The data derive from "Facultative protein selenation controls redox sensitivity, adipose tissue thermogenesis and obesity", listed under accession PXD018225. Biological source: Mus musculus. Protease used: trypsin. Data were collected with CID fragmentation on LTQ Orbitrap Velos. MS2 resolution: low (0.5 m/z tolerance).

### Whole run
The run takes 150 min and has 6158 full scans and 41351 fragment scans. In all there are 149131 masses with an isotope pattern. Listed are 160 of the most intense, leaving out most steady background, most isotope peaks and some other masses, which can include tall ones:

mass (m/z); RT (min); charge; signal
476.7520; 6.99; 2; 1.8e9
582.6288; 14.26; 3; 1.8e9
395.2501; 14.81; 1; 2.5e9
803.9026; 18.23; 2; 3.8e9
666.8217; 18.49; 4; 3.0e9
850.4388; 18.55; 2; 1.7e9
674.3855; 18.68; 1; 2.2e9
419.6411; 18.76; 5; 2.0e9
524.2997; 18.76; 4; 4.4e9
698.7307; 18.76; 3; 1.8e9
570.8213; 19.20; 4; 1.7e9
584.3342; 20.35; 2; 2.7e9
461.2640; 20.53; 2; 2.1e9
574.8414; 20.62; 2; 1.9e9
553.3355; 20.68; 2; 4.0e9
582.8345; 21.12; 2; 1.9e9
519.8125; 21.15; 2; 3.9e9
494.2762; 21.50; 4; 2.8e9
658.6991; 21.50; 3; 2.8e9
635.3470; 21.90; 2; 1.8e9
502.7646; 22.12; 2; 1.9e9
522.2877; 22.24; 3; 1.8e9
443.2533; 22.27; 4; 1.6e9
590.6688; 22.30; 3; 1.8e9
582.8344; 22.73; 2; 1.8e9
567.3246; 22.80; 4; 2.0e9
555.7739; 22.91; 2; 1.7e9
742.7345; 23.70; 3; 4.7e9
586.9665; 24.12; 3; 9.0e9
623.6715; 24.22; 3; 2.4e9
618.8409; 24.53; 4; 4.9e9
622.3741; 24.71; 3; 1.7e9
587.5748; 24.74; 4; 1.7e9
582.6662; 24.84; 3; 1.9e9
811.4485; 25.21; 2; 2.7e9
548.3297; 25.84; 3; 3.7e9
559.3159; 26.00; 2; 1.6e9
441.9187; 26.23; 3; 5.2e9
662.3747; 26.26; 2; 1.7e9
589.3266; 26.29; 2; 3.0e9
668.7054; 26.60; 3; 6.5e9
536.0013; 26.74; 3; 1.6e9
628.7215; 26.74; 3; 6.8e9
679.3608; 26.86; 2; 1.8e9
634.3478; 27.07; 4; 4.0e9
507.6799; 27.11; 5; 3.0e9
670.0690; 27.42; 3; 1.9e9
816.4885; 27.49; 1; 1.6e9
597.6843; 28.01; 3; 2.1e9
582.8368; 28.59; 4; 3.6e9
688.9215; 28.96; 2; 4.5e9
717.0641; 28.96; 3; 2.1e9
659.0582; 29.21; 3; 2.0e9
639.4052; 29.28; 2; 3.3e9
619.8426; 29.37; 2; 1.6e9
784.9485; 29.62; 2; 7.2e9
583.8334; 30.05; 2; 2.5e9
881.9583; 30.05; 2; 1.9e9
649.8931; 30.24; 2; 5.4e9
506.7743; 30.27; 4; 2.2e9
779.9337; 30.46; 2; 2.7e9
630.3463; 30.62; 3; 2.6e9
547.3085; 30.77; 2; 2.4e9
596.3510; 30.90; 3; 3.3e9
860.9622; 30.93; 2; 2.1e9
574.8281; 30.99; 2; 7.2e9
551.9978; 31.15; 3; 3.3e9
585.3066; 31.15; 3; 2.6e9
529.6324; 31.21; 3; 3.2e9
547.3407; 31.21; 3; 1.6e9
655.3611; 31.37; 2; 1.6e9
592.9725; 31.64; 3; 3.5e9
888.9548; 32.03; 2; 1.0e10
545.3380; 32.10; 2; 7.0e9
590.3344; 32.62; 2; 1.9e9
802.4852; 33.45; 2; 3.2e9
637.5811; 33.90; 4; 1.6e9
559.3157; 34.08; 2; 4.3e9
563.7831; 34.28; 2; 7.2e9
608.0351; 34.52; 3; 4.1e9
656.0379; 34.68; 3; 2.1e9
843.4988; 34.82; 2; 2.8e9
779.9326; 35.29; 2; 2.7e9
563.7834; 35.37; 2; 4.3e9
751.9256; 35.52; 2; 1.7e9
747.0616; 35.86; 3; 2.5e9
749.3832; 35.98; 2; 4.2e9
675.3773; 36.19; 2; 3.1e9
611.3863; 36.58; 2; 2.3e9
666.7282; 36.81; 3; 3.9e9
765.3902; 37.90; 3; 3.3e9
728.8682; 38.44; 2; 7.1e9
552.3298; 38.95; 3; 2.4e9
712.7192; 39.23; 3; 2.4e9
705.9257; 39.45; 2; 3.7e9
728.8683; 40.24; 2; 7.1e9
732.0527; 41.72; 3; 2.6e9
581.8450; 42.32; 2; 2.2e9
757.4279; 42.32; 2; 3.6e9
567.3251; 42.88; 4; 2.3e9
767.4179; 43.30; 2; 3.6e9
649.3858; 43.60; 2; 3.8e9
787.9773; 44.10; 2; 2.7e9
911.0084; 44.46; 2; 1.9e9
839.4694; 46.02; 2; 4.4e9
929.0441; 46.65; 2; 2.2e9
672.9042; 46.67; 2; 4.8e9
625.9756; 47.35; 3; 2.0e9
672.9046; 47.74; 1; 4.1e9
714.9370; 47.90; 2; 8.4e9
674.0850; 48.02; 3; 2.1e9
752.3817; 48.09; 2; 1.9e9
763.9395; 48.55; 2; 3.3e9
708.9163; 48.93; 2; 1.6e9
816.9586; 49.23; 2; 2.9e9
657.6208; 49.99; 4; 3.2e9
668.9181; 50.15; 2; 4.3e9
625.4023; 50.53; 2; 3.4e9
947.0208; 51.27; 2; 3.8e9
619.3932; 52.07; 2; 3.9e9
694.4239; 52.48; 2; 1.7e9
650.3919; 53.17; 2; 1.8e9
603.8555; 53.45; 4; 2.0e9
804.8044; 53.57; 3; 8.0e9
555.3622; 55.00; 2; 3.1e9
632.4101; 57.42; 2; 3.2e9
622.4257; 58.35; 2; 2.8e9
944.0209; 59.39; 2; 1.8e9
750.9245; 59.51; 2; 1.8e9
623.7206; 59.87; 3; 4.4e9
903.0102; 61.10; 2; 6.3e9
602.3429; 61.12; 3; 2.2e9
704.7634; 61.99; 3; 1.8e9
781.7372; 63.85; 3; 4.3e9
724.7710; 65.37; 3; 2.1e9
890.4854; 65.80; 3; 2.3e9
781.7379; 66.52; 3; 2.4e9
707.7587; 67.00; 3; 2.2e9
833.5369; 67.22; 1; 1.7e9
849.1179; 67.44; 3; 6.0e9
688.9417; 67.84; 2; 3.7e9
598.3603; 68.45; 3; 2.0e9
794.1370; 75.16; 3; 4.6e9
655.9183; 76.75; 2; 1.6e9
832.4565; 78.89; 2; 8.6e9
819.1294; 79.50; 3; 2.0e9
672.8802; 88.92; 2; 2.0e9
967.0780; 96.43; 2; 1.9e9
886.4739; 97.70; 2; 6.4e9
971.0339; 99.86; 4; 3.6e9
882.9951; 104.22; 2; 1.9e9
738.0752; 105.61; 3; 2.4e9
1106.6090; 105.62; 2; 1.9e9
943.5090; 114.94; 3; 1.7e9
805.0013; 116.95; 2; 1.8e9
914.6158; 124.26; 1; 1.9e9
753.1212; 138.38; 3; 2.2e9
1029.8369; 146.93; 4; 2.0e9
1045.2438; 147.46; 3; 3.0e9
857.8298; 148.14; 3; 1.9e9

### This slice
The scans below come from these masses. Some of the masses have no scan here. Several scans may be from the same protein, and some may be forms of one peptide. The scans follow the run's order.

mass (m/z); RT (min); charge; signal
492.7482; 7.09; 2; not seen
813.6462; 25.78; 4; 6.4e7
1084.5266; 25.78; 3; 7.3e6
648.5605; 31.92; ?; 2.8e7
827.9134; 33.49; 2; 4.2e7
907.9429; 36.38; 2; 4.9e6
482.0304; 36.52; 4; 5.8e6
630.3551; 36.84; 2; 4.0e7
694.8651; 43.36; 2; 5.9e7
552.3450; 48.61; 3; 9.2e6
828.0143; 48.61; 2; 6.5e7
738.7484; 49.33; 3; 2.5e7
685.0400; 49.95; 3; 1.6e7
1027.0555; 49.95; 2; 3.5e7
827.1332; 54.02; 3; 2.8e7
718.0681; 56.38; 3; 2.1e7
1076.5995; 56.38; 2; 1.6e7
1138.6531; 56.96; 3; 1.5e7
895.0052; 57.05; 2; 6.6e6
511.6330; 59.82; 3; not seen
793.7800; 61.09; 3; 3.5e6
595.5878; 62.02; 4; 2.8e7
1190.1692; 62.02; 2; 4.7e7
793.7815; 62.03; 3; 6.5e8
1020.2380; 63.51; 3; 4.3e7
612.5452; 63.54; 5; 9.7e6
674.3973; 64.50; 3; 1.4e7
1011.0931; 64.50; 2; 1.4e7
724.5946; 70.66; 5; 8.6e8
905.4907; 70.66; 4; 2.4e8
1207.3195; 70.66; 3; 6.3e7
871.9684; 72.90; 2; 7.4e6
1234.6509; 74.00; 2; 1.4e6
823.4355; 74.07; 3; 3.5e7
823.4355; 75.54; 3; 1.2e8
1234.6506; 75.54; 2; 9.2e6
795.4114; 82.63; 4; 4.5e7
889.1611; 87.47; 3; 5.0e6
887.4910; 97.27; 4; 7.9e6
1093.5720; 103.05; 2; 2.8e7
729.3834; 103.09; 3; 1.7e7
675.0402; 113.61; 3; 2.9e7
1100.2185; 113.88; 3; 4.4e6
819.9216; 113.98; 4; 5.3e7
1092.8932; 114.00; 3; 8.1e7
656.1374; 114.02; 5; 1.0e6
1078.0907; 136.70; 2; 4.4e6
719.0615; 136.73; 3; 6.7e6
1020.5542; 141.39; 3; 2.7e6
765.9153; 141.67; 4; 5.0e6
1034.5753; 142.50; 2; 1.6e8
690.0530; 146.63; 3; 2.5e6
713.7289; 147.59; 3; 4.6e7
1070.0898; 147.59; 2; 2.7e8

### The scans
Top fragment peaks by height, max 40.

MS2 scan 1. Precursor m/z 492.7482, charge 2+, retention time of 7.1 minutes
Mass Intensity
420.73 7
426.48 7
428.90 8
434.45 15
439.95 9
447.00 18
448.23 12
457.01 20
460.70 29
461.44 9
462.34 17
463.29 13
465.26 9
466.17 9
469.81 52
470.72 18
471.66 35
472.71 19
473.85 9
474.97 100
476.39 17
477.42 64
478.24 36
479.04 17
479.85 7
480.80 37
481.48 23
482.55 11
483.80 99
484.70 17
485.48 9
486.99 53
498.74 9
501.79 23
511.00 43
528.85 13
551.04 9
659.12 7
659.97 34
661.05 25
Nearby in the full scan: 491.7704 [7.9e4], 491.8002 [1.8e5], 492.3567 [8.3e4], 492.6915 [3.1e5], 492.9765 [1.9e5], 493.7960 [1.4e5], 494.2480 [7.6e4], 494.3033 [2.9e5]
Best candidate: no reliable match

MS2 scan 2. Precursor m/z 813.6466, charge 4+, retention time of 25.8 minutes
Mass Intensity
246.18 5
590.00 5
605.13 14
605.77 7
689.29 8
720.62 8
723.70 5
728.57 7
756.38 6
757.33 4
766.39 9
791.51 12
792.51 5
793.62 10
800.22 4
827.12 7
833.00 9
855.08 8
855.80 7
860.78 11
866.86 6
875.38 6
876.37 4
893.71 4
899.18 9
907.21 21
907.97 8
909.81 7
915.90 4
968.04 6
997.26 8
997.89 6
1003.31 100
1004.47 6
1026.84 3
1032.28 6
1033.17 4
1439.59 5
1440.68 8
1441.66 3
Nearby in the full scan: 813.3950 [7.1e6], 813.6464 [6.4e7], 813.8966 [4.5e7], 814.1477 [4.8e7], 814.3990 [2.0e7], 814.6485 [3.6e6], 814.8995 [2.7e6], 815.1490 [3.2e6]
Best candidate: (tmt)-NTEDGEGQEEHK(tmt)PQEETVTFFDAR
Conf.: confident
Other contenders: nothing close
From: AHNAK nucleoprotein 2 (Ahnak2, A0A7N9VR94)
What each peak is: {"246.18": "y2", "756.38": "y6", "1439.59": "y12", "720.62": "y12^2+", "899.18": "y13^2+", "1032.28": "y15^2+", "855.08": "y20^3+", "689.29": "b4", "875.38": "b6", "907.21": "b12^2+", "605.13": "b12^3+", "766.39": "b16^3+", "833.00": "b18^3+", "860.78": "b19-H2O^3+ or b19-NH3^3+", "757.33": "y6 iso1", "876.37": "b6 iso1"}

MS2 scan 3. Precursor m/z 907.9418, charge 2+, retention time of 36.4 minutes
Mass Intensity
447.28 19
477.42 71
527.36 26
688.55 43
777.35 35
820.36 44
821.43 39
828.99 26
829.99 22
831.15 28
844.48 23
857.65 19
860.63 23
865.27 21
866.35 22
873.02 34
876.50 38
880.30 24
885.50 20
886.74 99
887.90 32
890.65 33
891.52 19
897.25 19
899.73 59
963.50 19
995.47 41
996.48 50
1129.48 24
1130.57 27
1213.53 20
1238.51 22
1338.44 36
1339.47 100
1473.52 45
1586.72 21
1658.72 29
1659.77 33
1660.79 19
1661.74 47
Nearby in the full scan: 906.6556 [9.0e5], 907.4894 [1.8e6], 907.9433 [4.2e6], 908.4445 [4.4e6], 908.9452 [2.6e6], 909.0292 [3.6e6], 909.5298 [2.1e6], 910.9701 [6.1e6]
Best candidate: (tmt)-IMENYDC(nem)DTK(tmt)
Conf.: probable
Other contenders: nothing close
From: ATP-binding cassette sub-family F member 3 (Abcf3, Q8K268)
What each peak is: {"477.42": "y2", "820.36": "y4", "880.30": "b5", "995.47": "b6", "1338.44": "b8", "899.73": "precursor-NH3^2+"}

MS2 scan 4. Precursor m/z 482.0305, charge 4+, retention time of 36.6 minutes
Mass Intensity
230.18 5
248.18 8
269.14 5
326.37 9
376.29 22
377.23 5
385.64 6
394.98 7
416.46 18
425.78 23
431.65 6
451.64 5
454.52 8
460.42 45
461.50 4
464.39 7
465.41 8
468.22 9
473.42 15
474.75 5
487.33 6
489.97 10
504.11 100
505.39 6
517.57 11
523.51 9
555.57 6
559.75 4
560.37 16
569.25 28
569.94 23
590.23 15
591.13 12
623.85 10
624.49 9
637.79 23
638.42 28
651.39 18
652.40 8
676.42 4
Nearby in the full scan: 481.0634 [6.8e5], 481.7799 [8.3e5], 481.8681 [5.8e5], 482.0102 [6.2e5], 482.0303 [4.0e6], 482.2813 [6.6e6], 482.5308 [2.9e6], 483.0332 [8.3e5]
Best candidate: unidentified

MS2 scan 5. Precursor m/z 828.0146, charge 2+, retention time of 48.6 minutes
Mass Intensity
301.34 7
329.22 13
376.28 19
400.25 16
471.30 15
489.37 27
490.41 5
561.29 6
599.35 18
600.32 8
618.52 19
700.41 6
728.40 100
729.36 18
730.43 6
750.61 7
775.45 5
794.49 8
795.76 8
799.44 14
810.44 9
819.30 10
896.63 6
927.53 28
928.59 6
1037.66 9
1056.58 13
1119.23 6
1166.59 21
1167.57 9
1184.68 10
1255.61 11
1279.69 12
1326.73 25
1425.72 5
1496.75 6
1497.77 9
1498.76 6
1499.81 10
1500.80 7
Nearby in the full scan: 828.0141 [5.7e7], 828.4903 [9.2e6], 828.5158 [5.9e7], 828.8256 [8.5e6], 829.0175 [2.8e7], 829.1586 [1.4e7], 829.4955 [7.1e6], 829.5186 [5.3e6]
Best candidate: (tmt)-VAAQEVPIEIK(tmt)
Conf.: confident
Other contenders: nothing close
From: Acyl-coenzyme A thioesterase 8 (Acot8, P58137)
What each peak is: {"376.28": "y1", "489.37": "y2", "618.52": "y3", "927.53": "y6", "1056.58": "y7", "1184.68": "y8", "1255.61": "y9", "1326.73": "y10", "329.22": "b1", "400.25": "b2", "471.30": "b3", "599.35": "b4", "728.40": "b5", "1037.66": "b8", "1166.59": "b9", "1279.69": "b10", "810.44": "b6-NH3", "301.34": "a1", "700.41": "a5", "799.44": "a6", "896.63": "a7", "819.30": "precursor-H2O^2+", "490.41": "y2 iso1", "600.32": "b4 iso1", "729.36": "b5 iso1", "928.59": "y6 iso1", "1167.57": "b9 iso1"}

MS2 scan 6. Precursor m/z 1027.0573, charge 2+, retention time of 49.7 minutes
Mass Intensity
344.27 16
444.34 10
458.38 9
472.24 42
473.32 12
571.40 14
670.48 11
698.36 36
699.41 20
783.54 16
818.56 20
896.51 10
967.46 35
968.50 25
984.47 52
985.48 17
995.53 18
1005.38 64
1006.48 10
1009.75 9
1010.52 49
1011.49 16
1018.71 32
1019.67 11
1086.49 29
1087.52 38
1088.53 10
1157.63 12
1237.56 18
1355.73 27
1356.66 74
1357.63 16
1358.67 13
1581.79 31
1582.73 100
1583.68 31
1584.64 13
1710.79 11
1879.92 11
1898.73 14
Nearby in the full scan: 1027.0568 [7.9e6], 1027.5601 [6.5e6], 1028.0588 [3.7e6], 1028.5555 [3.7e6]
Best candidate: (tmt)-NQPEPTAPATPMTSLLR
Conf.: probable
Other contenders: nothing close
From: Sodium- and chloride-dependent GABA transporter 2 (Slc6a13, P31649)
What each peak is: {"1086.49": "y10", "1157.63": "y11", "1355.73": "y13", "1581.79": "y15", "344.27": "b1", "472.24": "b2", "698.36": "b4", "896.51": "b6", "967.46": "b7", "571.40": "y5-H2O", "444.34": "a2", "473.32": "b2 iso1", "699.41": "b4 iso1", "968.50": "b7 iso1"}

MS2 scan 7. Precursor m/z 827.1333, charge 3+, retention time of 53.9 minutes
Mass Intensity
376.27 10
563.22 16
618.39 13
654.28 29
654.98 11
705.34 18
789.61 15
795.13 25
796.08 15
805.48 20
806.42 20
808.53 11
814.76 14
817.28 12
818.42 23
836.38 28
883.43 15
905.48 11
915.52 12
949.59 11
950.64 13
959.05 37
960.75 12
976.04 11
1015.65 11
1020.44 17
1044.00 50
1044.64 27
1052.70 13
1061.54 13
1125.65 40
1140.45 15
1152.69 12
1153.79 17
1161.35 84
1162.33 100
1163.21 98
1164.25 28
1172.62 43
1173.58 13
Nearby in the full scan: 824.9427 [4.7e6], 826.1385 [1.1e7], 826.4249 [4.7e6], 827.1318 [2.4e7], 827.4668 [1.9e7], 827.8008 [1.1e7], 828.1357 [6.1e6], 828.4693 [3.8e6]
Best candidate: (tmt)-YGISGELAMRPVASLSGGQK(tmt)
Conf.: confident
Other contenders: nothing close
From: ATP-binding cassette sub-family F member 3 (Abcf3, Q8K268)
What each peak is: {"376.27": "y1", "618.39": "y4", "705.34": "y5", "818.42": "y6", "905.48": "y7", "1172.62": "y10", "915.52": "y16^2+", "959.05": "y17^2+", "1015.65": "y18^2+", "1044.00": "y19^2+", "563.22": "b3", "836.38": "b6", "949.59": "b7", "1020.44": "b8", "654.28": "b10^2+", "1052.70": "b19^2+", "1173.58": "y10 iso1"}

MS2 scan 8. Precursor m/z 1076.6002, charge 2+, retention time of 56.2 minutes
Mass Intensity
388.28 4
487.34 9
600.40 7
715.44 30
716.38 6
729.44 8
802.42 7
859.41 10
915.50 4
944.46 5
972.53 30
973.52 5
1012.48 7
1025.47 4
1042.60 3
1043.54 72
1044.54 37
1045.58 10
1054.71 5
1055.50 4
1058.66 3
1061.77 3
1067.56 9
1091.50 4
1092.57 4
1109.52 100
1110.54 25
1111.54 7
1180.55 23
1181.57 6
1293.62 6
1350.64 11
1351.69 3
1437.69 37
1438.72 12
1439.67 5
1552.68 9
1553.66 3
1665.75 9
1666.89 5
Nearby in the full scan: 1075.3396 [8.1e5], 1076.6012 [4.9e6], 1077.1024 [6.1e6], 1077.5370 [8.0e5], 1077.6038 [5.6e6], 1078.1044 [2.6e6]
Best candidate: (tmt)-SAVLDSGLAPPGEAVTSPVR
Conf.: confident
Other contenders: nothing close
From: MICAL-like protein 2 (Micall2, Q3TN34)
What each peak is: {"729.44": "y7", "915.50": "y9", "1012.48": "y10", "1109.52": "y11", "1180.55": "y12", "1293.62": "y13", "1350.64": "y14", "1437.69": "y15", "1552.68": "y16", "1665.75": "y17", "388.28": "b2", "487.34": "b3", "600.40": "b4", "715.44": "b5", "802.42": "b6", "859.41": "b7", "972.53": "b8", "1043.54": "b9", "1091.50": "y11-H2O", "1025.47": "b9-H2O", "944.46": "a8", "1067.56": "precursor-H2O^2+", "716.38": "b5 iso1", "973.52": "b8 iso1", "1044.54": "b9 iso1", "1110.54": "y11 iso1", "1181.57": "y12 iso1", "1351.69": "y14 iso1", "1438.72": "y15 iso1", "1553.66": "y16 iso1"}

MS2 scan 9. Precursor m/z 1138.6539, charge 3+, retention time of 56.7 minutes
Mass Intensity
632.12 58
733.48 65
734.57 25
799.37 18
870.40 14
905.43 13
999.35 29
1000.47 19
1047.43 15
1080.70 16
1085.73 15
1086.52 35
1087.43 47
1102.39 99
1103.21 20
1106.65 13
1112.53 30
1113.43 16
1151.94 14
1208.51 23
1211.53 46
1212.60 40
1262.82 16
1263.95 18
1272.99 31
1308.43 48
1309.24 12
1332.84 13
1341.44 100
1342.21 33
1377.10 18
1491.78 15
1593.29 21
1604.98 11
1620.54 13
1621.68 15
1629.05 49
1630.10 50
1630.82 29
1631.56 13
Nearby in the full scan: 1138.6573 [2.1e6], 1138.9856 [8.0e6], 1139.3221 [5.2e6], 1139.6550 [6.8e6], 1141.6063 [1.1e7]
Best candidate: (tmt)-GC(nem)FHAEIVPVTTTVLNDK(tmt)GDK(tmt)K(tmt)
Conf.: confident
Other contenders: nothing close
From: 3-ketoacyl-CoA thiolase B, peroxisomal (Acaa1b, Q8VCH0)
What each peak is: {"733.48": "y2", "1262.82": "y5", "632.12": "y5^2+", "1491.78": "y7", "1604.98": "y8", "1102.39": "y14^2+", "1151.94": "y15^2+", "1208.51": "y16^2+", "1272.99": "y17^2+", "1308.43": "y18^2+", "1377.10": "y19^2+", "799.37": "b4", "870.40": "b5", "999.35": "b6", "1112.53": "b7", "1211.53": "b8", "1341.44": "b20^2+", "1263.95": "y17-H2O^2+", "905.43": "y4 or b14^2+", "734.57": "y2 iso1", "1000.47": "b6 iso1", "1113.43": "b7 iso1", "1212.60": "b8 iso1"}

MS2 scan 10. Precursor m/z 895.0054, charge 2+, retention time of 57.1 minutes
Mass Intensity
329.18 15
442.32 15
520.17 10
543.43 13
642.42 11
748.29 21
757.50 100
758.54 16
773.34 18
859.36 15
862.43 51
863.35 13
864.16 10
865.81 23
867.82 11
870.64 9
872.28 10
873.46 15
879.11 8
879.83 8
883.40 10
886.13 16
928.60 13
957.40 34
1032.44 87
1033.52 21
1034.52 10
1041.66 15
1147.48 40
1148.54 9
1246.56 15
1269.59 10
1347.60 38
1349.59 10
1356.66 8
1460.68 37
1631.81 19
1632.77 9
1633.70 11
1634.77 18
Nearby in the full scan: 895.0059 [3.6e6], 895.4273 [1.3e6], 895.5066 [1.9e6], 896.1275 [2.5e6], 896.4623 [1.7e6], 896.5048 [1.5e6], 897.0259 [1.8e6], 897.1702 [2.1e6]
Best candidate: (tmt)-VITVDGNIC(nem)SGK(tmt)
Conf.: confident
Other contenders: nothing close
From: NADH dehydrogenase [ubiquinone] 1 alpha subcomplex subunit 10, mitochondrial (Ndufa10, Q99LC3)
What each peak is: {"520.17": "y3", "748.29": "y4", "1032.44": "y7", "1147.48": "y8", "1246.56": "y9", "1347.60": "y10", "1460.68": "y11", "329.18": "b1", "442.32": "b2", "543.43": "b3", "642.42": "b4", "757.50": "b5", "928.60": "b7", "1041.66": "b8", "1269.59": "b9", "1356.66": "b10", "957.40": "y6-H2O", "886.13": "precursor-H2O^2+", "758.54": "b5 iso1", "1033.52": "y7 iso1", "1148.54": "y8 iso1"}

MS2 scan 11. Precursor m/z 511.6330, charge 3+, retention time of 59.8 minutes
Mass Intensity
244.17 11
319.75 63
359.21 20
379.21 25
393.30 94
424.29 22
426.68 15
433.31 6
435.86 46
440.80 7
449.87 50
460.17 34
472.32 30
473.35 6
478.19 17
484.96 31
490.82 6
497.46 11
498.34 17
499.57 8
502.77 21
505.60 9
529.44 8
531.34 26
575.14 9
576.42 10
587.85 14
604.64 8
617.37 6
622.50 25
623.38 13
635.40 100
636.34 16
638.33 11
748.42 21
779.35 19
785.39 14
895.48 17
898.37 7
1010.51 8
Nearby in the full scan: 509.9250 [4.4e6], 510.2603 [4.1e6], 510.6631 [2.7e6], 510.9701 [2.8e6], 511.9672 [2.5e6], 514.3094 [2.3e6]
Best candidate: (tmt)-GHVDFIYLALR
Conf.: confident
Other contenders: nothing close
From: Evolutionarily conserved signaling intermediate in Toll pathway, mitochondrial (Ecsit, Q9QZH6)
What each peak is: {"359.21": "y3", "472.32": "y4", "635.40": "y5", "748.42": "y6", "895.48": "y7", "1010.51": "y8", "424.29": "b2", "638.33": "b4", "319.75": "b4^2+", "785.39": "b5", "393.30": "b5^2+", "898.37": "b6", "449.87": "b6^2+", "531.34": "b7^2+", "587.85": "b8^2+", "617.37": "y5-H2O", "440.80": "b6-H2O^2+", "473.35": "y4 iso1", "636.34": "y5 iso1"}

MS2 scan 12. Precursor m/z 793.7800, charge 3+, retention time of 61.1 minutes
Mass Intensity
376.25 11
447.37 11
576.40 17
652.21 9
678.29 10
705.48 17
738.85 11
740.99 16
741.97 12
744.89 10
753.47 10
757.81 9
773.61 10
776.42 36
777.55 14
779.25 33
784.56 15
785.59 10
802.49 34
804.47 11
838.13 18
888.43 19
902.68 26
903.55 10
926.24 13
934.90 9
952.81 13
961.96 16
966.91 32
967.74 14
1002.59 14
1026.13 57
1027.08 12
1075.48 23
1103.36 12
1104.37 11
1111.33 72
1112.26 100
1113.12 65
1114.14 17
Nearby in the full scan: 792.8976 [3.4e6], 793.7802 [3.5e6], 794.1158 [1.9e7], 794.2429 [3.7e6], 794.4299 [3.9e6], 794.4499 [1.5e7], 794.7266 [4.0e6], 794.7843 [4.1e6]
Best candidate: (tmt)-VGAFTVVC(nem)K(tmt)DAEEAK(tmt)
Conf.: confident
Other contenders: nothing close
From: Aspartate aminotransferase, mitochondrial (Got2, P05202)
What each peak is: {"376.25": "y1", "447.37": "y2", "576.40": "y3", "776.42": "y5", "738.85": "y8^2+", "888.43": "y11^2+", "961.96": "y12^2+", "1026.13": "y14^2+", "804.47": "b6", "744.89": "b9^2+", "802.49": "b10^2+", "902.68": "b12^2+", "966.91": "b13^2+", "1002.59": "b14^2+", "705.48": "y4 or b5", "838.13": "y10^2+ or b11^2+", "777.55": "y5 iso1"}

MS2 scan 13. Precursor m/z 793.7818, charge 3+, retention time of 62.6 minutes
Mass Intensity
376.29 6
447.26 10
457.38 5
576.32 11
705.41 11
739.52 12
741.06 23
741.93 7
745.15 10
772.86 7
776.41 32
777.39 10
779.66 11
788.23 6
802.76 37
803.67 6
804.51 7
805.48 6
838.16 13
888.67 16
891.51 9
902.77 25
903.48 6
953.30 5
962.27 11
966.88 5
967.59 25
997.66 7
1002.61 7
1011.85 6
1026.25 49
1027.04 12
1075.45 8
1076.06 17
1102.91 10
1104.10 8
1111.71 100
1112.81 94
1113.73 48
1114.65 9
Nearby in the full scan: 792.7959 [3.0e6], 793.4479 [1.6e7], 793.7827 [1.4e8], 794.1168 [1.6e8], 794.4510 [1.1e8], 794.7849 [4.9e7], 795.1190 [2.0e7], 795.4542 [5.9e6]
The same precursor as scan 12, but 2 min later. The peaks in common include scan 12's b14^2+, y1, y2, y3, y5, y11^2+, y12^2+ and y14^2+.
Best candidate: (tmt)-VGAFTVVC(nem)K(tmt)DAEEAK(tmt)
Conf.: confident
Other contenders: nothing close
From: Aspartate aminotransferase, mitochondrial (Got2, P05202)
What each peak is: {"376.29": "y1", "447.26": "y2", "576.32": "y3", "776.41": "y5", "891.51": "y6", "888.67": "y11^2+", "962.27": "y12^2+", "997.66": "y13^2+", "1026.25": "y14^2+", "457.38": "b3", "804.51": "b6", "903.48": "b7", "745.15": "b9^2+", "802.76": "b10^2+", "902.77": "b12^2+", "966.88": "b13^2+", "1002.61": "b14^2+", "779.66": "y9-H2O^2+", "705.41": "y4 or b5", "838.16": "y10^2+ or b11^2+", "777.39": "y5 iso1"}

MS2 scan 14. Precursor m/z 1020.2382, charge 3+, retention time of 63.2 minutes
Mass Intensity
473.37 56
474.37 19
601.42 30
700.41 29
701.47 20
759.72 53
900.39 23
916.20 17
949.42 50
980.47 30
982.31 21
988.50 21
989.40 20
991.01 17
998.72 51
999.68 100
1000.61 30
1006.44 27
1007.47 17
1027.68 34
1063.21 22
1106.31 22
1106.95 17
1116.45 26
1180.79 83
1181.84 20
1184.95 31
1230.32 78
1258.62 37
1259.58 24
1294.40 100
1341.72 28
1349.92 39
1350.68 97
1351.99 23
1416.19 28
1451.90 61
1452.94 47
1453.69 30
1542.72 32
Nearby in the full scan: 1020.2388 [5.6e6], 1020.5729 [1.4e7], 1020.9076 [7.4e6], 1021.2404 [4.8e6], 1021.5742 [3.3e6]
Best candidate: (tmt)-MPSFGVSAPGK(tmt)PSQEASLEVGAPK(tmt)
Conf.: probable
Other contenders: nothing close
From: AHNAK nucleoprotein 2 (Ahnak2, A0A7N9VR94)
What each peak is: {"473.37": "y2", "601.42": "y4", "700.41": "y5", "1106.31": "y18^2+", "1349.92": "y23^2+", "900.39": "y23^3+", "1006.44": "b8", "759.72": "b11^2+", "980.47": "b15^2+", "1258.62": "b21^2+", "988.50": "b8-H2O", "1106.95": "b18-H2O^2+ or b18-NH3^2+", "474.37": "y2 iso1", "1007.47": "b8 iso1"}

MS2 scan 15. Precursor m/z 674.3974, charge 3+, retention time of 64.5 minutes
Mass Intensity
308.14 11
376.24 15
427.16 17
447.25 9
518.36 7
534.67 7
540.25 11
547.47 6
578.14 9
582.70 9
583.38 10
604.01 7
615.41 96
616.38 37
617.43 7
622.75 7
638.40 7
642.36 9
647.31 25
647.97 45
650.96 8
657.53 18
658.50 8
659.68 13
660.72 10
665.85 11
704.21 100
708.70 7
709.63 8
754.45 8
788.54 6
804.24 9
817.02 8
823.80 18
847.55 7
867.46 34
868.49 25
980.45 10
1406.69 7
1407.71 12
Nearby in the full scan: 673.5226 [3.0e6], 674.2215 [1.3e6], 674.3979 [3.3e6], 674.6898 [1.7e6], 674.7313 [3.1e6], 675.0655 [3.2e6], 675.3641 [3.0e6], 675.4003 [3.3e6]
Best candidate: (tmt)-LPEGQLPEAELPAAK(tmt)
Conf.: probable
Other contenders: nothing close
From: AHNAK nucleoprotein 2 (Ahnak2, A0A7N9VR94)
What each peak is: {"376.24": "y1", "447.25": "y2", "518.36": "y3", "615.41": "y4", "308.14": "y4^2+", "578.14": "y9^2+", "754.45": "b5", "867.46": "b6", "547.47": "b8^2+", "582.70": "b9^2+", "647.31": "b10^2+", "1406.69": "b11", "704.21": "b11^2+", "823.80": "b14^2+", "638.40": "b10-H2O^2+", "616.38": "y4 iso1"}

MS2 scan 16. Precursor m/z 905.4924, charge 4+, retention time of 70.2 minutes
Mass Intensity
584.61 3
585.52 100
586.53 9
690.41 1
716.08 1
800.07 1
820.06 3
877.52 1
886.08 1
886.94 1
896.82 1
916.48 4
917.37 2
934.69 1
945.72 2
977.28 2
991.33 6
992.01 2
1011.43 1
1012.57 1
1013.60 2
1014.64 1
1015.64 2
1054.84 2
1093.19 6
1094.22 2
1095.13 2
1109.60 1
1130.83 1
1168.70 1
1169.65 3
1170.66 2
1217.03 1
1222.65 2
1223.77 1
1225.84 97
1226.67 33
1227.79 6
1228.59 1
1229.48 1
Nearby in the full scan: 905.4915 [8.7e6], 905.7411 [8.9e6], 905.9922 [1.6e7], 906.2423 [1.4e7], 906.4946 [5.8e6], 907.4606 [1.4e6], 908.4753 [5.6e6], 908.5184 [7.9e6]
Best candidate: (tmt)-IPEQSVLLLHAC(nem)AHNPTGVDPRPEQWK(tmt)
Conf.: probable
Other contenders: nothing close
From: Aspartate aminotransferase, mitochondrial (Got2, P05202)
What each peak is: {"916.48": "y5", "1169.65": "y7", "585.52": "y7^2+", "820.06": "y12^2+", "1093.19": "y26^3+", "1222.65": "b9", "991.33": "b15^2+", "1225.84": "b20^2+", "977.28": "b24^3+", "917.37": "y5 iso1", "1170.66": "y7 iso1", "1223.77": "b9 iso1"}

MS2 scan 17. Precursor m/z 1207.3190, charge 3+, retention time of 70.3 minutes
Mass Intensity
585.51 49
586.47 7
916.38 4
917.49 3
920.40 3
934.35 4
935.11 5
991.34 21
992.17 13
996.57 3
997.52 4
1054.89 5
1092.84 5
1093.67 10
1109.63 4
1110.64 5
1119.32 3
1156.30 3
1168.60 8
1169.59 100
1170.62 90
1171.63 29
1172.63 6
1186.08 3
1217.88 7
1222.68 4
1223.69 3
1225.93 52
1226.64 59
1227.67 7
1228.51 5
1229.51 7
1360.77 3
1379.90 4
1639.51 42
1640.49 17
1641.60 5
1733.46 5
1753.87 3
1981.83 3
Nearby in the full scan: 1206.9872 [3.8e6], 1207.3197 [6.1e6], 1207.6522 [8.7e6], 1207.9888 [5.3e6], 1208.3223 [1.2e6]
Best candidate: (tmt)-IPEQ(deam)SVLLLHAC(nem)AHNPTGVDPRPEQWK(tmt)
Conf.: possible
Other contenders: (tmt)-IPEQSVLLLHAC(nem)AHN(deam)PTGVDPRPEQWK(tmt) (unlikely); (tmt)-IPEQSVLLLHAC(nem)AHNPTGVDPRPEQWK(tmt) via the M+1 peak (unlikely)
From: Aspartate aminotransferase, mitochondrial (Got2, P05202), if the peptide is right
What each peak is, taking the likeliest candidate: {"916.38": "y5", "1169.59": "y7", "1639.51": "y26^2+", "997.52": "b7", "1110.64": "b8", "1360.77": "b10", "991.34": "b15^2+", "1119.32": "b18^2+", "1168.60": "b19^2+", "1225.93": "b20^2+", "1093.67": "b8-NH3 or y26^3+", "917.49": "y5 iso1", "1170.62": "y7 iso1"}

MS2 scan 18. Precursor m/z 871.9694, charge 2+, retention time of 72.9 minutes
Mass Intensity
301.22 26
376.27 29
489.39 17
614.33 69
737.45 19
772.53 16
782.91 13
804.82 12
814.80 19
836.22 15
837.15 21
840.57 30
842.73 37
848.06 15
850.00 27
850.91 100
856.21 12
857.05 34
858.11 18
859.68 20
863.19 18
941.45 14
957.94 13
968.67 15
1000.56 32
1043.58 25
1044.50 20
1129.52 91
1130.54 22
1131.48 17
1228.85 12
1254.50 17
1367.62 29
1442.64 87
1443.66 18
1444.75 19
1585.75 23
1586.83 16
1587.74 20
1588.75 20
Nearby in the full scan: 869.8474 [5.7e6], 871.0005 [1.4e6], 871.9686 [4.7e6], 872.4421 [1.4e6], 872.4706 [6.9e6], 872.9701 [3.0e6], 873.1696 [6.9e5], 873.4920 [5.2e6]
Best candidate: (tmt)-APTDC(nem)C(nem)LALK(tmt)
Conf.: confident
Other contenders: nothing close
From: Ras association (RalGDS/AF-6) and pleckstrin homology domains 1 (Raph1, F2Z3U3)
What each peak is: {"376.27": "y1", "489.39": "y2", "1129.52": "y6", "1442.64": "y9", "301.22": "b1", "614.33": "b4", "1254.50": "b8", "1367.62": "b9", "863.19": "precursor-H2O^2+", "1130.54": "y6 iso1", "1443.66": "y9 iso1"}

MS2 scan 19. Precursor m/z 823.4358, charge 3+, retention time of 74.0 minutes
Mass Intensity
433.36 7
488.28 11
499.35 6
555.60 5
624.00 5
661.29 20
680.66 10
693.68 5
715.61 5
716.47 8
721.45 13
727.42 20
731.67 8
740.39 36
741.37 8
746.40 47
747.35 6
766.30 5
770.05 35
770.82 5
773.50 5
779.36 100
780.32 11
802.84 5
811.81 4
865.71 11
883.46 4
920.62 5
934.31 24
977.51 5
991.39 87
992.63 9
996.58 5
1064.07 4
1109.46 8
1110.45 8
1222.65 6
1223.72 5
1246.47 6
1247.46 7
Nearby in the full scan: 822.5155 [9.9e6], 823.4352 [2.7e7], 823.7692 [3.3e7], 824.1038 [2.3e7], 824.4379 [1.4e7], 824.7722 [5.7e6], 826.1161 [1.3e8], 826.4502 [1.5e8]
Best candidate: (tmt)-IPEQSVLLLHAC(nem)AHNPTGVD
Conf.: probable
Other contenders: nothing close
From: Aspartate aminotransferase, mitochondrial (Got2, P05202)
What each peak is: {"488.28": "y5", "1246.47": "y11", "624.00": "y11^2+", "883.46": "b6", "996.58": "b7", "1222.65": "b9", "865.71": "b13^2+", "934.31": "b14^2+", "991.39": "b15^2+", "661.29": "b15^3+", "727.42": "b17^3+", "746.40": "b18^3+", "779.36": "b19^3+", "766.30": "b5-H2O", "680.66": "b10^2+ or y12^2+", "1223.72": "b9 iso1"}

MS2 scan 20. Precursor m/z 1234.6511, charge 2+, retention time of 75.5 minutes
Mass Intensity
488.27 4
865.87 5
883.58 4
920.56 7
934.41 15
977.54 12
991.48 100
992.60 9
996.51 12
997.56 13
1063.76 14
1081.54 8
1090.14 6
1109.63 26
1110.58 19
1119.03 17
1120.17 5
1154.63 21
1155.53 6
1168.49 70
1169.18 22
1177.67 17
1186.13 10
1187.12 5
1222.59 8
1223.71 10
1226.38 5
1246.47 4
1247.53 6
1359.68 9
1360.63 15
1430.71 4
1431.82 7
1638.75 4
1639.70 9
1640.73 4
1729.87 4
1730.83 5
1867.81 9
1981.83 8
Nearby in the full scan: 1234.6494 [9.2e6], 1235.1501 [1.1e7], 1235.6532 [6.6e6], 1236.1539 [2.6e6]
The same neutral mass as scan 19, at another charge, but 2 min later. The peaks in common include scan 19's b6, b7, b9, b14^2+, b15^2+, y5 and y11.
Best candidate: (tmt)-IPEQSVLLLHAC(nem)AHNPTGVD
Conf.: confident
Other contenders: nothing close
From: Aspartate aminotransferase, mitochondrial (Got2, P05202)
What each peak is: {"488.27": "y5", "1246.47": "y11", "1063.76": "y19^2+", "883.58": "b6", "996.51": "b7", "1109.63": "b8", "1222.59": "b9", "1430.71": "b11", "1729.87": "b13", "934.41": "b14^2+", "991.48": "b15^2+", "1090.14": "b17^2+", "1119.03": "b18^2+", "1168.49": "b19^2+", "1081.54": "a8", "1359.68": "b10 or y12", "1226.38": "precursor-NH3^2+", "1110.58": "b8 iso1", "1730.83": "b13 iso1"}

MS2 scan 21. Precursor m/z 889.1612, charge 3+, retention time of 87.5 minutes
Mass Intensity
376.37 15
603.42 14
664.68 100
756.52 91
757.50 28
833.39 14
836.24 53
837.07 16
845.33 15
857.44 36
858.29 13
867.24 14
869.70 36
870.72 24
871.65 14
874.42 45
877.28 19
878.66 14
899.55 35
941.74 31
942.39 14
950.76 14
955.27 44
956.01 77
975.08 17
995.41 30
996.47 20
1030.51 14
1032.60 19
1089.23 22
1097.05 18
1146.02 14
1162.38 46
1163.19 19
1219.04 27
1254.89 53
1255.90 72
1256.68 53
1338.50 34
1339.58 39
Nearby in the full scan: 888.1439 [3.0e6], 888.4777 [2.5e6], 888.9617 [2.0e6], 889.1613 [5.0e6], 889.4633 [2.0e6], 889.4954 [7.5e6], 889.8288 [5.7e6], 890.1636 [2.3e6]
Best candidate: (tmt)-IMENYDC(nem)DTK(tmt)LPGLLK(tmt)
Conf.: confident
Other contenders: nothing close
From: ATP-binding cassette sub-family F member 3 (Abcf3, Q8K268)
What each peak is: {"376.37": "y1", "756.52": "y5", "869.70": "y6", "664.68": "y8^2+", "836.24": "y10^2+", "975.08": "y12^2+", "1097.05": "y14^2+", "1162.38": "y15^2+", "603.42": "b3", "995.41": "b6", "1338.50": "b8", "955.27": "b11^2+", "1089.23": "b14^2+", "1146.02": "b15^2+", "757.50": "y5 iso1", "870.72": "y6 iso1", "996.47": "b6 iso1"}

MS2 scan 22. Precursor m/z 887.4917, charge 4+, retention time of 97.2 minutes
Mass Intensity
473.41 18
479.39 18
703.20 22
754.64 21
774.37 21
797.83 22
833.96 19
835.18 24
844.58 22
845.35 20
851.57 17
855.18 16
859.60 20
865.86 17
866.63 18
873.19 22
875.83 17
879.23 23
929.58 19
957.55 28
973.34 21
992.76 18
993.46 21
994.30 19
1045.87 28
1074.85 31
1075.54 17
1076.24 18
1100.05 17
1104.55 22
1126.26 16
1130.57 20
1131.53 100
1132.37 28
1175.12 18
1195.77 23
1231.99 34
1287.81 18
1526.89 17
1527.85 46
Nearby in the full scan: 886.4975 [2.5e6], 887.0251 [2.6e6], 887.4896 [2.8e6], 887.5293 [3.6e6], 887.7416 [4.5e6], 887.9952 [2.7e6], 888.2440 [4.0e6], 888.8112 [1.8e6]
Best candidate: (tmt)-AEGSEAAQLAEIYGK(tmt)LEEIEADK(tmt)APAR
Conf.: probable
Other contenders: nothing close
From: ATP-binding cassette sub-family F member 3 (Abcf3, Q8K268)
What each peak is: {"957.55": "y7", "479.39": "y7^2+", "993.46": "y14^2+", "1074.85": "y15^2+", "1131.53": "y16^2+", "754.64": "y16^3+", "1195.77": "y17^2+", "1287.81": "y19^2+", "703.20": "b5", "774.37": "b6", "973.34": "b8", "1175.12": "b18^2+"}

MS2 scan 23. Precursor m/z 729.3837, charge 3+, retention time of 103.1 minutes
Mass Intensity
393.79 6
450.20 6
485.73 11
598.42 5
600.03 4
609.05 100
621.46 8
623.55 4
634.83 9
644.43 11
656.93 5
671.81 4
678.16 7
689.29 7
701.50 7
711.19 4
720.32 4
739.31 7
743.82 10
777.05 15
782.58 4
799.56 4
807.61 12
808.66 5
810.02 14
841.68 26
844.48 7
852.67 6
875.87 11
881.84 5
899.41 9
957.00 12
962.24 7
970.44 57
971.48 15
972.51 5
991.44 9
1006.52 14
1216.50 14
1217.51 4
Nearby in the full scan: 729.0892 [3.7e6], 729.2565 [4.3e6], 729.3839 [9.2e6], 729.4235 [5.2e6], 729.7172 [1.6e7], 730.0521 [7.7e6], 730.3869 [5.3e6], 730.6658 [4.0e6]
Best candidate: (tmt)-WSADPLAPGAFC(nem)TQIVR
Conf.: probable
Other contenders: nothing close
From: AHNAK nucleoprotein 2 (Ahnak2, A0A7N9VR94)
What each peak is: {"844.48": "y6", "991.44": "y7", "1216.50": "y10", "609.05": "y10^2+", "644.43": "y11^2+", "689.29": "b4", "899.41": "b6", "970.44": "b7", "485.73": "b7^2+", "671.81": "b11^2+", "957.00": "b15^2+", "1006.52": "b16^2+", "777.05": "b12-H2O^2+", "971.48": "b7 iso1", "1217.51": "y10 iso1"}

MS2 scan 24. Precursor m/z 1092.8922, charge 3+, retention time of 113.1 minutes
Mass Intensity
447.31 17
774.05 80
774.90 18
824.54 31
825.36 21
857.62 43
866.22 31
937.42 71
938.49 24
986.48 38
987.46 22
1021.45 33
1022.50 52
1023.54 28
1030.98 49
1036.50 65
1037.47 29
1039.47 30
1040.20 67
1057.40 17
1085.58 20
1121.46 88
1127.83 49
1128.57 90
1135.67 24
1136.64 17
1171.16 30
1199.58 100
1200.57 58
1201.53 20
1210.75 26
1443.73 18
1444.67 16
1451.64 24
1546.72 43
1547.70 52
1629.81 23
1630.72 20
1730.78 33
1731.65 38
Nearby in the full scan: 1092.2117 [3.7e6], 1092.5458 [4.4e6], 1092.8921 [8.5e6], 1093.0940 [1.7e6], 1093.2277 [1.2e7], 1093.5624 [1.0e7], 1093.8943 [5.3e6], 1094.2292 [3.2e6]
Best candidate: (tmt)-IDATQVEVNPFGETPEGQVVC(nem)FDAK(tmt)
Conf.: probable
Other contenders: nothing close
From: Succinate--CoA ligase [GDP-forming] subunit beta, mitochondrial (Suclg2, Q9Z2I8)
What each peak is: {"447.31": "y2", "937.42": "y5", "1036.50": "y6", "1135.67": "y7", "1546.72": "y11", "774.05": "y11^2+", "824.54": "y12^2+", "1039.47": "y16^2+", "1210.75": "y19^2+", "986.48": "b7", "1085.58": "b8", "1199.58": "b9", "1443.73": "b11", "1629.81": "b13", "1730.78": "b14", "866.22": "b14^2+", "1121.46": "b19^2+", "1451.64": "b24^2+", "938.49": "y5 iso1", "987.46": "b7 iso1", "1037.47": "y6 iso1", "1136.64": "y7 iso1", "1200.57": "b9 iso1", "1444.67": "b11 iso1", "1547.70": "y11 iso1", "1630.72": "b13 iso1", "1731.65": "b14 iso1"}

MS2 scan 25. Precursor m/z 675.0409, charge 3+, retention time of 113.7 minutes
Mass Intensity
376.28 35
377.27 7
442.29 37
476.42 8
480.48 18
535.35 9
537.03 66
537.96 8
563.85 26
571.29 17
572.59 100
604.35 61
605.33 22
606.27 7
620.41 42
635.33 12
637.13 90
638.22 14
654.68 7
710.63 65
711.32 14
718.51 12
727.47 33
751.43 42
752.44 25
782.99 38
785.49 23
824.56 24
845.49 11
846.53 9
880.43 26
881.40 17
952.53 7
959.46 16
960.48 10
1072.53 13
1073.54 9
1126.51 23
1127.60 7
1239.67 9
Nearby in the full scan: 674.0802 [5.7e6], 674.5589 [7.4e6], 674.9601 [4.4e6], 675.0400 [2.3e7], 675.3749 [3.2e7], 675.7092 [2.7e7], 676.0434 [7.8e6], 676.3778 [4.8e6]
Best candidate: (tmt)-EYLPIGGLAEFC(nem)K(tmt)
Conf.: confident
Other contenders: nothing close
From: Aspartate aminotransferase, mitochondrial (Got2, P05202)
What each peak is: {"376.28": "y1", "604.35": "y2", "751.43": "y3", "880.43": "y4", "476.42": "y5^2+", "635.33": "b3", "845.49": "b5", "959.46": "b7", "480.48": "b7^2+", "1072.53": "b8", "537.03": "b8^2+", "572.59": "b9^2+", "637.13": "b10^2+", "710.63": "b11^2+", "824.56": "b12^2+", "377.27": "y1 iso1", "605.33": "y2 iso1", "752.44": "y3 iso1", "881.40": "y4 iso1", "960.48": "b7 iso1", "1073.54": "b8 iso1"}

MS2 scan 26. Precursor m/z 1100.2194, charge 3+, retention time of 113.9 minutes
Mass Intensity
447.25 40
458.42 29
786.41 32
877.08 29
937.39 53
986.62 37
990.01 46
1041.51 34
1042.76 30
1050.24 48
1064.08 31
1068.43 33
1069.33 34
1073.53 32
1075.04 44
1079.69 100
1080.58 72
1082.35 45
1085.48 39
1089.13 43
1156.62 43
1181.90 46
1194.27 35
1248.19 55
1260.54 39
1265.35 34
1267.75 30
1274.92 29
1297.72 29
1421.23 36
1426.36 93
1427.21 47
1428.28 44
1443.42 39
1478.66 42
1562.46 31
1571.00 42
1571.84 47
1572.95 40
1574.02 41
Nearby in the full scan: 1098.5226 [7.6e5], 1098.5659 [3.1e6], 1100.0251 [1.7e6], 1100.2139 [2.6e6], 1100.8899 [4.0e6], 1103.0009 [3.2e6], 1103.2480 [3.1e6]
Best candidate: (tmt)-IDATQVEVNPFGETPEGQVVC(nem)FDAK(tmt), carrying a sodium ion in place of a proton (+21.982 Da) at an undetermined site
Conf.: possible
Other contenders: nothing close
From: Succinate--CoA ligase [GDP-forming] subunit beta, mitochondrial (Suclg2, Q9Z2I8), if the peptide is right
What each peak is: {"447.25": "y2", "937.39": "y5", "1050.24": "y16^2+", "1421.23": "y23^2+", "1478.66": "y24^2+", "458.42": "b2", "986.62": "b7", "1085.48": "b8", "990.01": "b16^2+", "1082.35": "b18^2+", "1181.90": "b20^2+", "1073.53": "b18-H2O^2+"}

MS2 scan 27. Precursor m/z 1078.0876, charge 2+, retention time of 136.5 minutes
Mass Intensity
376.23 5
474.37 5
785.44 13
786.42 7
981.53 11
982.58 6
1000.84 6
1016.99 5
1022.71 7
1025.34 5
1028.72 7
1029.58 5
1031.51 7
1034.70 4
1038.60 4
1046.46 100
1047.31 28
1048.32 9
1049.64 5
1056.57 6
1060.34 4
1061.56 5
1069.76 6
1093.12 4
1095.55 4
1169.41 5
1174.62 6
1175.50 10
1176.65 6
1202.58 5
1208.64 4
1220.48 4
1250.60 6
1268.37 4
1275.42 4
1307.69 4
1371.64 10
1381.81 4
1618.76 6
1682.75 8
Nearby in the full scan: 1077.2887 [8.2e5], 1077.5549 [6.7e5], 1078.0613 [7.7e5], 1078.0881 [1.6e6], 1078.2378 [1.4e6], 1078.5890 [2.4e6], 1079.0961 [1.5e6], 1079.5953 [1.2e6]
Best candidate: (tmt)-MLPVDEFLPVM(ox)FDK(tmt)
Conf.: probable
Other contenders: nothing close
From: Procollagen galactosyltransferase 1 (Colgalt1, Q8K297)
What each peak is: {"376.23": "y1", "981.53": "y6", "1061.56": "b7", "1174.62": "b8", "785.44": "y4 or b5", "982.58": "y6 iso1"}

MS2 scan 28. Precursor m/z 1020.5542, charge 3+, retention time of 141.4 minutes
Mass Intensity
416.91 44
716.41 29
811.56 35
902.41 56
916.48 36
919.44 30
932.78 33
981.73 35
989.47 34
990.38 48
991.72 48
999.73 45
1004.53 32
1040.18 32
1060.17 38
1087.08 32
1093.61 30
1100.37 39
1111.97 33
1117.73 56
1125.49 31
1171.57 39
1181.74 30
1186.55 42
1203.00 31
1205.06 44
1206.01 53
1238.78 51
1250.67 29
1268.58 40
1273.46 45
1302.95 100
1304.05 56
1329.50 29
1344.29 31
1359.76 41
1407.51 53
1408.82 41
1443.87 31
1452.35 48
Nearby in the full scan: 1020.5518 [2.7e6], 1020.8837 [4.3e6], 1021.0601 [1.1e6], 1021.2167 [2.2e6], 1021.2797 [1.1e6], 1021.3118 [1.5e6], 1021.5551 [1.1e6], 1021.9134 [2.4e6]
Best candidate: (tmt)-INQLISETEAVVTNELEDGDRQK(tmt)
Conf.: unlikely
Other contenders: nothing close
From: Solute carrier family 53 member 1 (Xpr1, Q9Z0U0), if the peptide is right
What each peak is: {"416.91": "y5^2+", "902.41": "y14^2+", "1125.49": "y18^2+", "1181.74": "y19^2+", "811.56": "b5"}

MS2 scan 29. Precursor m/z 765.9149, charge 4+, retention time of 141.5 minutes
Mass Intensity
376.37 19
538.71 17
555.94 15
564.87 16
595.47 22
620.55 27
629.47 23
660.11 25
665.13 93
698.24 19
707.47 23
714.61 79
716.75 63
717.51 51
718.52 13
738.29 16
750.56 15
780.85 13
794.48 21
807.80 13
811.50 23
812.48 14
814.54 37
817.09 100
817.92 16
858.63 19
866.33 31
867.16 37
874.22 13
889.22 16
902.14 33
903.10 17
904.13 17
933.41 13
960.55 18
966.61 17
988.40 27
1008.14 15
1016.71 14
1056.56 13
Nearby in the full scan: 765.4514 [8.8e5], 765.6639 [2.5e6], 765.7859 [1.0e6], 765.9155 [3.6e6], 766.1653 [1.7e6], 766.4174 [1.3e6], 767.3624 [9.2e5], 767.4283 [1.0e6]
Best candidate: (tmt)-INQLISETEAVVTNELEDGDRQK(tmt) via the M+1 peak
Conf.: confident
Other contenders: nothing close
From: Solute carrier family 53 member 1 (Xpr1, Q9Z0U0)
What each peak is: {"376.37": "y1", "538.71": "y7^2+", "595.47": "y8^2+", "716.75": "y10^2+", "817.09": "y12^2+", "866.33": "y13^2+", "902.14": "y14^2+", "966.61": "y15^2+", "750.56": "y18^3+", "698.24": "b4", "811.50": "b5", "714.61": "b11^2+", "814.54": "b13^2+", "794.48": "b5-NH3", "660.11": "y3 or y9^2+", "812.48": "b5 iso1"}

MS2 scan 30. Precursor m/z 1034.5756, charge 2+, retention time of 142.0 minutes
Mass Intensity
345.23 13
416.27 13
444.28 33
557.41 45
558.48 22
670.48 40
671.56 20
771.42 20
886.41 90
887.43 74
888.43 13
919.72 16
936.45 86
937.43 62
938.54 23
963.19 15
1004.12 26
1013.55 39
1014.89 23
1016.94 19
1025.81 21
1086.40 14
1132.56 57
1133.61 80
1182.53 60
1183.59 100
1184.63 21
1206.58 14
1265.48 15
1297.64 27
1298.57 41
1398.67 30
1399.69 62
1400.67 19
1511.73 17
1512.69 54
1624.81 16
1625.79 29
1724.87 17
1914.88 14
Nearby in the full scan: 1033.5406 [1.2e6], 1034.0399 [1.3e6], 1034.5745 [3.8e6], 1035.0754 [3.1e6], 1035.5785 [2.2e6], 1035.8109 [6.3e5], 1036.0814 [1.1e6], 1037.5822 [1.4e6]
Best candidate: (tmt)-DVLLTDFVPSMAVYIR
Conf.: probable
Other contenders: nothing close
From: Dehydrogenase/reductase SDR family member 7B (Dhrs7b, Q99J47)
What each peak is: {"936.45": "y8", "1182.53": "y10", "1297.64": "y11", "1398.67": "y12", "1511.73": "y13", "1624.81": "y14", "345.23": "b1", "444.28": "b2", "557.41": "b3", "670.48": "b4", "771.42": "b5", "886.41": "b6", "1132.56": "b8", "1298.57": "b10-H2O", "416.27": "a2", "1025.81": "precursor-H2O^2+", "558.48": "b3 iso1", "671.56": "b4 iso1", "937.43": "y8 iso1"}

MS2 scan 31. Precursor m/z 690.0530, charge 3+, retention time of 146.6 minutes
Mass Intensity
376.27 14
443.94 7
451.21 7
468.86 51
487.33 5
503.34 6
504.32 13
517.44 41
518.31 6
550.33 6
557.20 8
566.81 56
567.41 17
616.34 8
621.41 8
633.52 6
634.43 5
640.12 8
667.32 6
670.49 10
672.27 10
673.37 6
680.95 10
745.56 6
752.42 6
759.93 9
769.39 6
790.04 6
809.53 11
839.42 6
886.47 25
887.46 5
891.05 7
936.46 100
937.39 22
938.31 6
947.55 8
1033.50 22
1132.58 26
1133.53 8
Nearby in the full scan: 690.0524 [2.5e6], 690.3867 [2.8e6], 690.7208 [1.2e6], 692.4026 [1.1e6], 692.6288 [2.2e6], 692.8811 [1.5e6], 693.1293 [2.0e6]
The same neutral mass as scan 30, at another charge, but 5 min later. Shared peaks include that scan's b3, b4, b6, b8 and y8.
Best candidate: (tmt)-DVLLTDFVPSMAVYIR
Conf.: confident
Other contenders: nothing close
From: Dehydrogenase/reductase SDR family member 7B (Dhrs7b, Q99J47)
What each peak is: {"451.21": "y3", "550.33": "y4", "621.41": "y5", "752.42": "y6", "839.42": "y7", "936.46": "y8", "468.86": "y8^2+", "557.20": "b3", "670.49": "b4", "886.47": "b6", "1033.50": "b7", "517.44": "b7^2+", "1132.58": "b8", "566.81": "b8^2+", "759.93": "b12^2+", "809.53": "b13^2+", "891.05": "b14^2+", "947.55": "b15^2+", "887.46": "b6 iso1", "937.39": "y8 iso1", "1133.53": "b8 iso1"}

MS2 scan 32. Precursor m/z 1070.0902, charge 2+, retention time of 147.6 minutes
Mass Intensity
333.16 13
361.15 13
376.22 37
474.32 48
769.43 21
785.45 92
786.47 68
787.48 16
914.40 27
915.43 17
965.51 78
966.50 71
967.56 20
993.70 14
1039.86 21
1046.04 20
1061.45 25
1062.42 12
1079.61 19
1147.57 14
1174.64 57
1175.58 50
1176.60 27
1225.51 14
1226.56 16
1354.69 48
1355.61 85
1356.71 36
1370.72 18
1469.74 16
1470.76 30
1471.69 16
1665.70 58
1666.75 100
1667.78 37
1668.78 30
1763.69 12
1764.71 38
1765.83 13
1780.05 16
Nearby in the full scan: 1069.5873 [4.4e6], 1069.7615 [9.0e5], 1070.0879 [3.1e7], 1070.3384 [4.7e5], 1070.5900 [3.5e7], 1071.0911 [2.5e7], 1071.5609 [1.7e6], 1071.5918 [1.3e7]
Compared with scan 27, the neutral mass is about 15.99 Da lighter. The peaks in common include scan 27's b8 and y1. Moved by the same mass: that scan's y6 to 965.51.
Best candidate: (tmt)-MLPVDEFLPVMFDK(tmt)
Conf.: confident
Other contenders: nothing close
From: Procollagen galactosyltransferase 1 (Colgalt1, Q8K297)
What each peak is: {"376.22": "y1", "769.43": "y4", "965.51": "y6", "1225.51": "y8", "1354.69": "y9", "1469.74": "y10", "1665.70": "y12", "361.15": "b1", "474.32": "b2", "785.45": "b5", "914.40": "b6", "1174.64": "b8", "1370.72": "b10", "333.16": "a1", "915.43": "b6 iso1", "1175.58": "b8 iso1"}

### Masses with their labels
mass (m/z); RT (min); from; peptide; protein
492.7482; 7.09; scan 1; unknown; -
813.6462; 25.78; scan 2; (tmt)-NTEDGEGQEEHK(tmt)PQEETVTFFDAR; Ahnak2
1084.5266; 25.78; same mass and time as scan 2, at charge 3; (tmt)-NTEDGEGQEEHK(tmt)PQEETVTFFDAR; Ahnak2
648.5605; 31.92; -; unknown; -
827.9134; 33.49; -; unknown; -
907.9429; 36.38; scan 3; (tmt)-IMENYDC(nem)DTK(tmt); Abcf3
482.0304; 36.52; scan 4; unknown; -
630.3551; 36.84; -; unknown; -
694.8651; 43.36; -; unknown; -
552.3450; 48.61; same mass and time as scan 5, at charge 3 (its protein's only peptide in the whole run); (tmt)-VAAQEVPIEIK(tmt); Acot8 (rests on one peptide)
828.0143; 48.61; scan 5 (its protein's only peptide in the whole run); (tmt)-VAAQEVPIEIK(tmt); Acot8 (rests on one peptide)
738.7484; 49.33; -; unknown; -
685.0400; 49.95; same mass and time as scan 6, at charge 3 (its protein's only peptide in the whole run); (tmt)-NQPEPTAPATPMTSLLR; Slc6a13 (rests on one peptide)
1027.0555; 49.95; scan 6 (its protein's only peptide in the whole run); (tmt)-NQPEPTAPATPMTSLLR; Slc6a13 (rests on one peptide)
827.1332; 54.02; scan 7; (tmt)-YGISGELAMRPVASLSGGQK(tmt); Abcf3
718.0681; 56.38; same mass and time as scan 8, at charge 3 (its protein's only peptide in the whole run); (tmt)-SAVLDSGLAPPGEAVTSPVR; Micall2 (rests on one peptide)
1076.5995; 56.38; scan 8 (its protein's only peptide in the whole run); (tmt)-SAVLDSGLAPPGEAVTSPVR; Micall2 (rests on one peptide)
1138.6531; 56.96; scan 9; (tmt)-GC(nem)FHAEIVPVTTTVLNDK(tmt)GDK(tmt)K(tmt); Acaa1b
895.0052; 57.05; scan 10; (tmt)-VITVDGNIC(nem)SGK(tmt); Ndufa10
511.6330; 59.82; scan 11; (tmt)-GHVDFIYLALR; Ecsit
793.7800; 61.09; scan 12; (tmt)-VGAFTVVC(nem)K(tmt)DAEEAK(tmt); Got2
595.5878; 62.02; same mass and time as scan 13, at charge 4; (tmt)-VGAFTVVC(nem)K(tmt)DAEEAK(tmt); Got2
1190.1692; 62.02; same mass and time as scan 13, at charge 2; (tmt)-VGAFTVVC(nem)K(tmt)DAEEAK(tmt); Got2
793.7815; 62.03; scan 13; (tmt)-VGAFTVVC(nem)K(tmt)DAEEAK(tmt); Got2
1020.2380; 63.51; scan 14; (tmt)-MPSFGVSAPGK(tmt)PSQEASLEVGAPK(tmt); Ahnak2
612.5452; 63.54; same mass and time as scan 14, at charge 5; (tmt)-MPSFGVSAPGK(tmt)PSQEASLEVGAPK(tmt); Ahnak2
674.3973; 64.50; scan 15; (tmt)-LPEGQLPEAELPAAK(tmt); Ahnak2
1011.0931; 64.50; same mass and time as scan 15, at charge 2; (tmt)-LPEGQLPEAELPAAK(tmt); Ahnak2
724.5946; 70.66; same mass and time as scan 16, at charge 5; (tmt)-IPEQSVLLLHAC(nem)AHNPTGVDPRPEQWK(tmt); Got2
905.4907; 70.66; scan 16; (tmt)-IPEQSVLLLHAC(nem)AHNPTGVDPRPEQWK(tmt); Got2
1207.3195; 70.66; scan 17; (tmt)-IPEQ(deam)SVLLLHAC(nem)AHNPTGVDPRPEQWK(tmt) (only a guess); Got2, if the peptide is right
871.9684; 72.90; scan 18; (tmt)-APTDC(nem)C(nem)LALK(tmt); Raph1
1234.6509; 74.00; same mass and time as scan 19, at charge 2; (tmt)-IPEQSVLLLHAC(nem)AHNPTGVD; Got2
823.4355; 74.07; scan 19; (tmt)-IPEQSVLLLHAC(nem)AHNPTGVD; Got2
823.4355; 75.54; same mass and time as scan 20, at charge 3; (tmt)-IPEQSVLLLHAC(nem)AHNPTGVD; Got2
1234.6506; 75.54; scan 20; (tmt)-IPEQSVLLLHAC(nem)AHNPTGVD; Got2
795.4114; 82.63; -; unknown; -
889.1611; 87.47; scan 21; (tmt)-IMENYDC(nem)DTK(tmt)LPGLLK(tmt); Abcf3
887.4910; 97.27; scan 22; (tmt)-AEGSEAAQLAEIYGK(tmt)LEEIEADK(tmt)APAR; Abcf3
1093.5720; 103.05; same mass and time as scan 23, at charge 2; (tmt)-WSADPLAPGAFC(nem)TQIVR; Ahnak2
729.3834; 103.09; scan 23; (tmt)-WSADPLAPGAFC(nem)TQIVR; Ahnak2
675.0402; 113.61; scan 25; (tmt)-EYLPIGGLAEFC(nem)K(tmt); Got2
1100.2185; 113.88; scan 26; (tmt)-IDATQVEVNPFGETPEGQVVC(nem)FDAK(tmt) plus a sodium ion in place of a proton (+21.982 Da), site not determined (only a guess); Suclg2, if the peptide is right
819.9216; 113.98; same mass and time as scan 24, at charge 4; (tmt)-IDATQVEVNPFGETPEGQVVC(nem)FDAK(tmt); Suclg2
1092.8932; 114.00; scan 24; (tmt)-IDATQVEVNPFGETPEGQVVC(nem)FDAK(tmt); Suclg2
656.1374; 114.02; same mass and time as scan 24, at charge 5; (tmt)-IDATQVEVNPFGETPEGQVVC(nem)FDAK(tmt); Suclg2
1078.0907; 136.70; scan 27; (tmt)-MLPVDEFLPVM(ox)FDK(tmt); Colgalt1
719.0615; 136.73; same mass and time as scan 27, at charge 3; (tmt)-MLPVDEFLPVM(ox)FDK(tmt); Colgalt1
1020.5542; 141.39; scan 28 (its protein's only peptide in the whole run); (tmt)-INQLISETEAVVTNELEDGDRQK(tmt) (only a guess); Xpr1, if the peptide is right (rests on one peptide)
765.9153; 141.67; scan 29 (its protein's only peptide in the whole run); (tmt)-INQLISETEAVVTNELEDGDRQK(tmt) via the M+1 peak; Xpr1 (rests on one peptide)
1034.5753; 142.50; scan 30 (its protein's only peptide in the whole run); (tmt)-DVLLTDFVPSMAVYIR; Dhrs7b (rests on one peptide)
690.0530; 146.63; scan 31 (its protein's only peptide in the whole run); (tmt)-DVLLTDFVPSMAVYIR; Dhrs7b (rests on one peptide)
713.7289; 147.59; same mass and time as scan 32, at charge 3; (tmt)-MLPVDEFLPVMFDK(tmt); Colgalt1
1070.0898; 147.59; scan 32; (tmt)-MLPVDEFLPVMFDK(tmt); Colgalt1

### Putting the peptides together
- Scans 2, 14, 15 and 23: 4 peptides of AHNAK nucleoprotein 2 (Ahnak2, A0A7N9VR94). These scans cover residues 1600-1614, 1711-1734, 3214-3230 and 3424-3447 of its 3501 residues.
- Scans 3, 7, 21 and 22: 4 peptides of ATP-binding cassette sub-family F member 3 (Abcf3, Q8K268). These scans cover residues 96-111, 280-306 and 597-616 of its 709 residues.
- Scans 12, 13, 16, 19, 20 and 25: 4 peptides of Aspartate aminotransferase, mitochondrial (Got2, P05202). These scans cover residues 95-107, 201-227 and 288-302 of its 430 residues. Scan 17 may belong here too.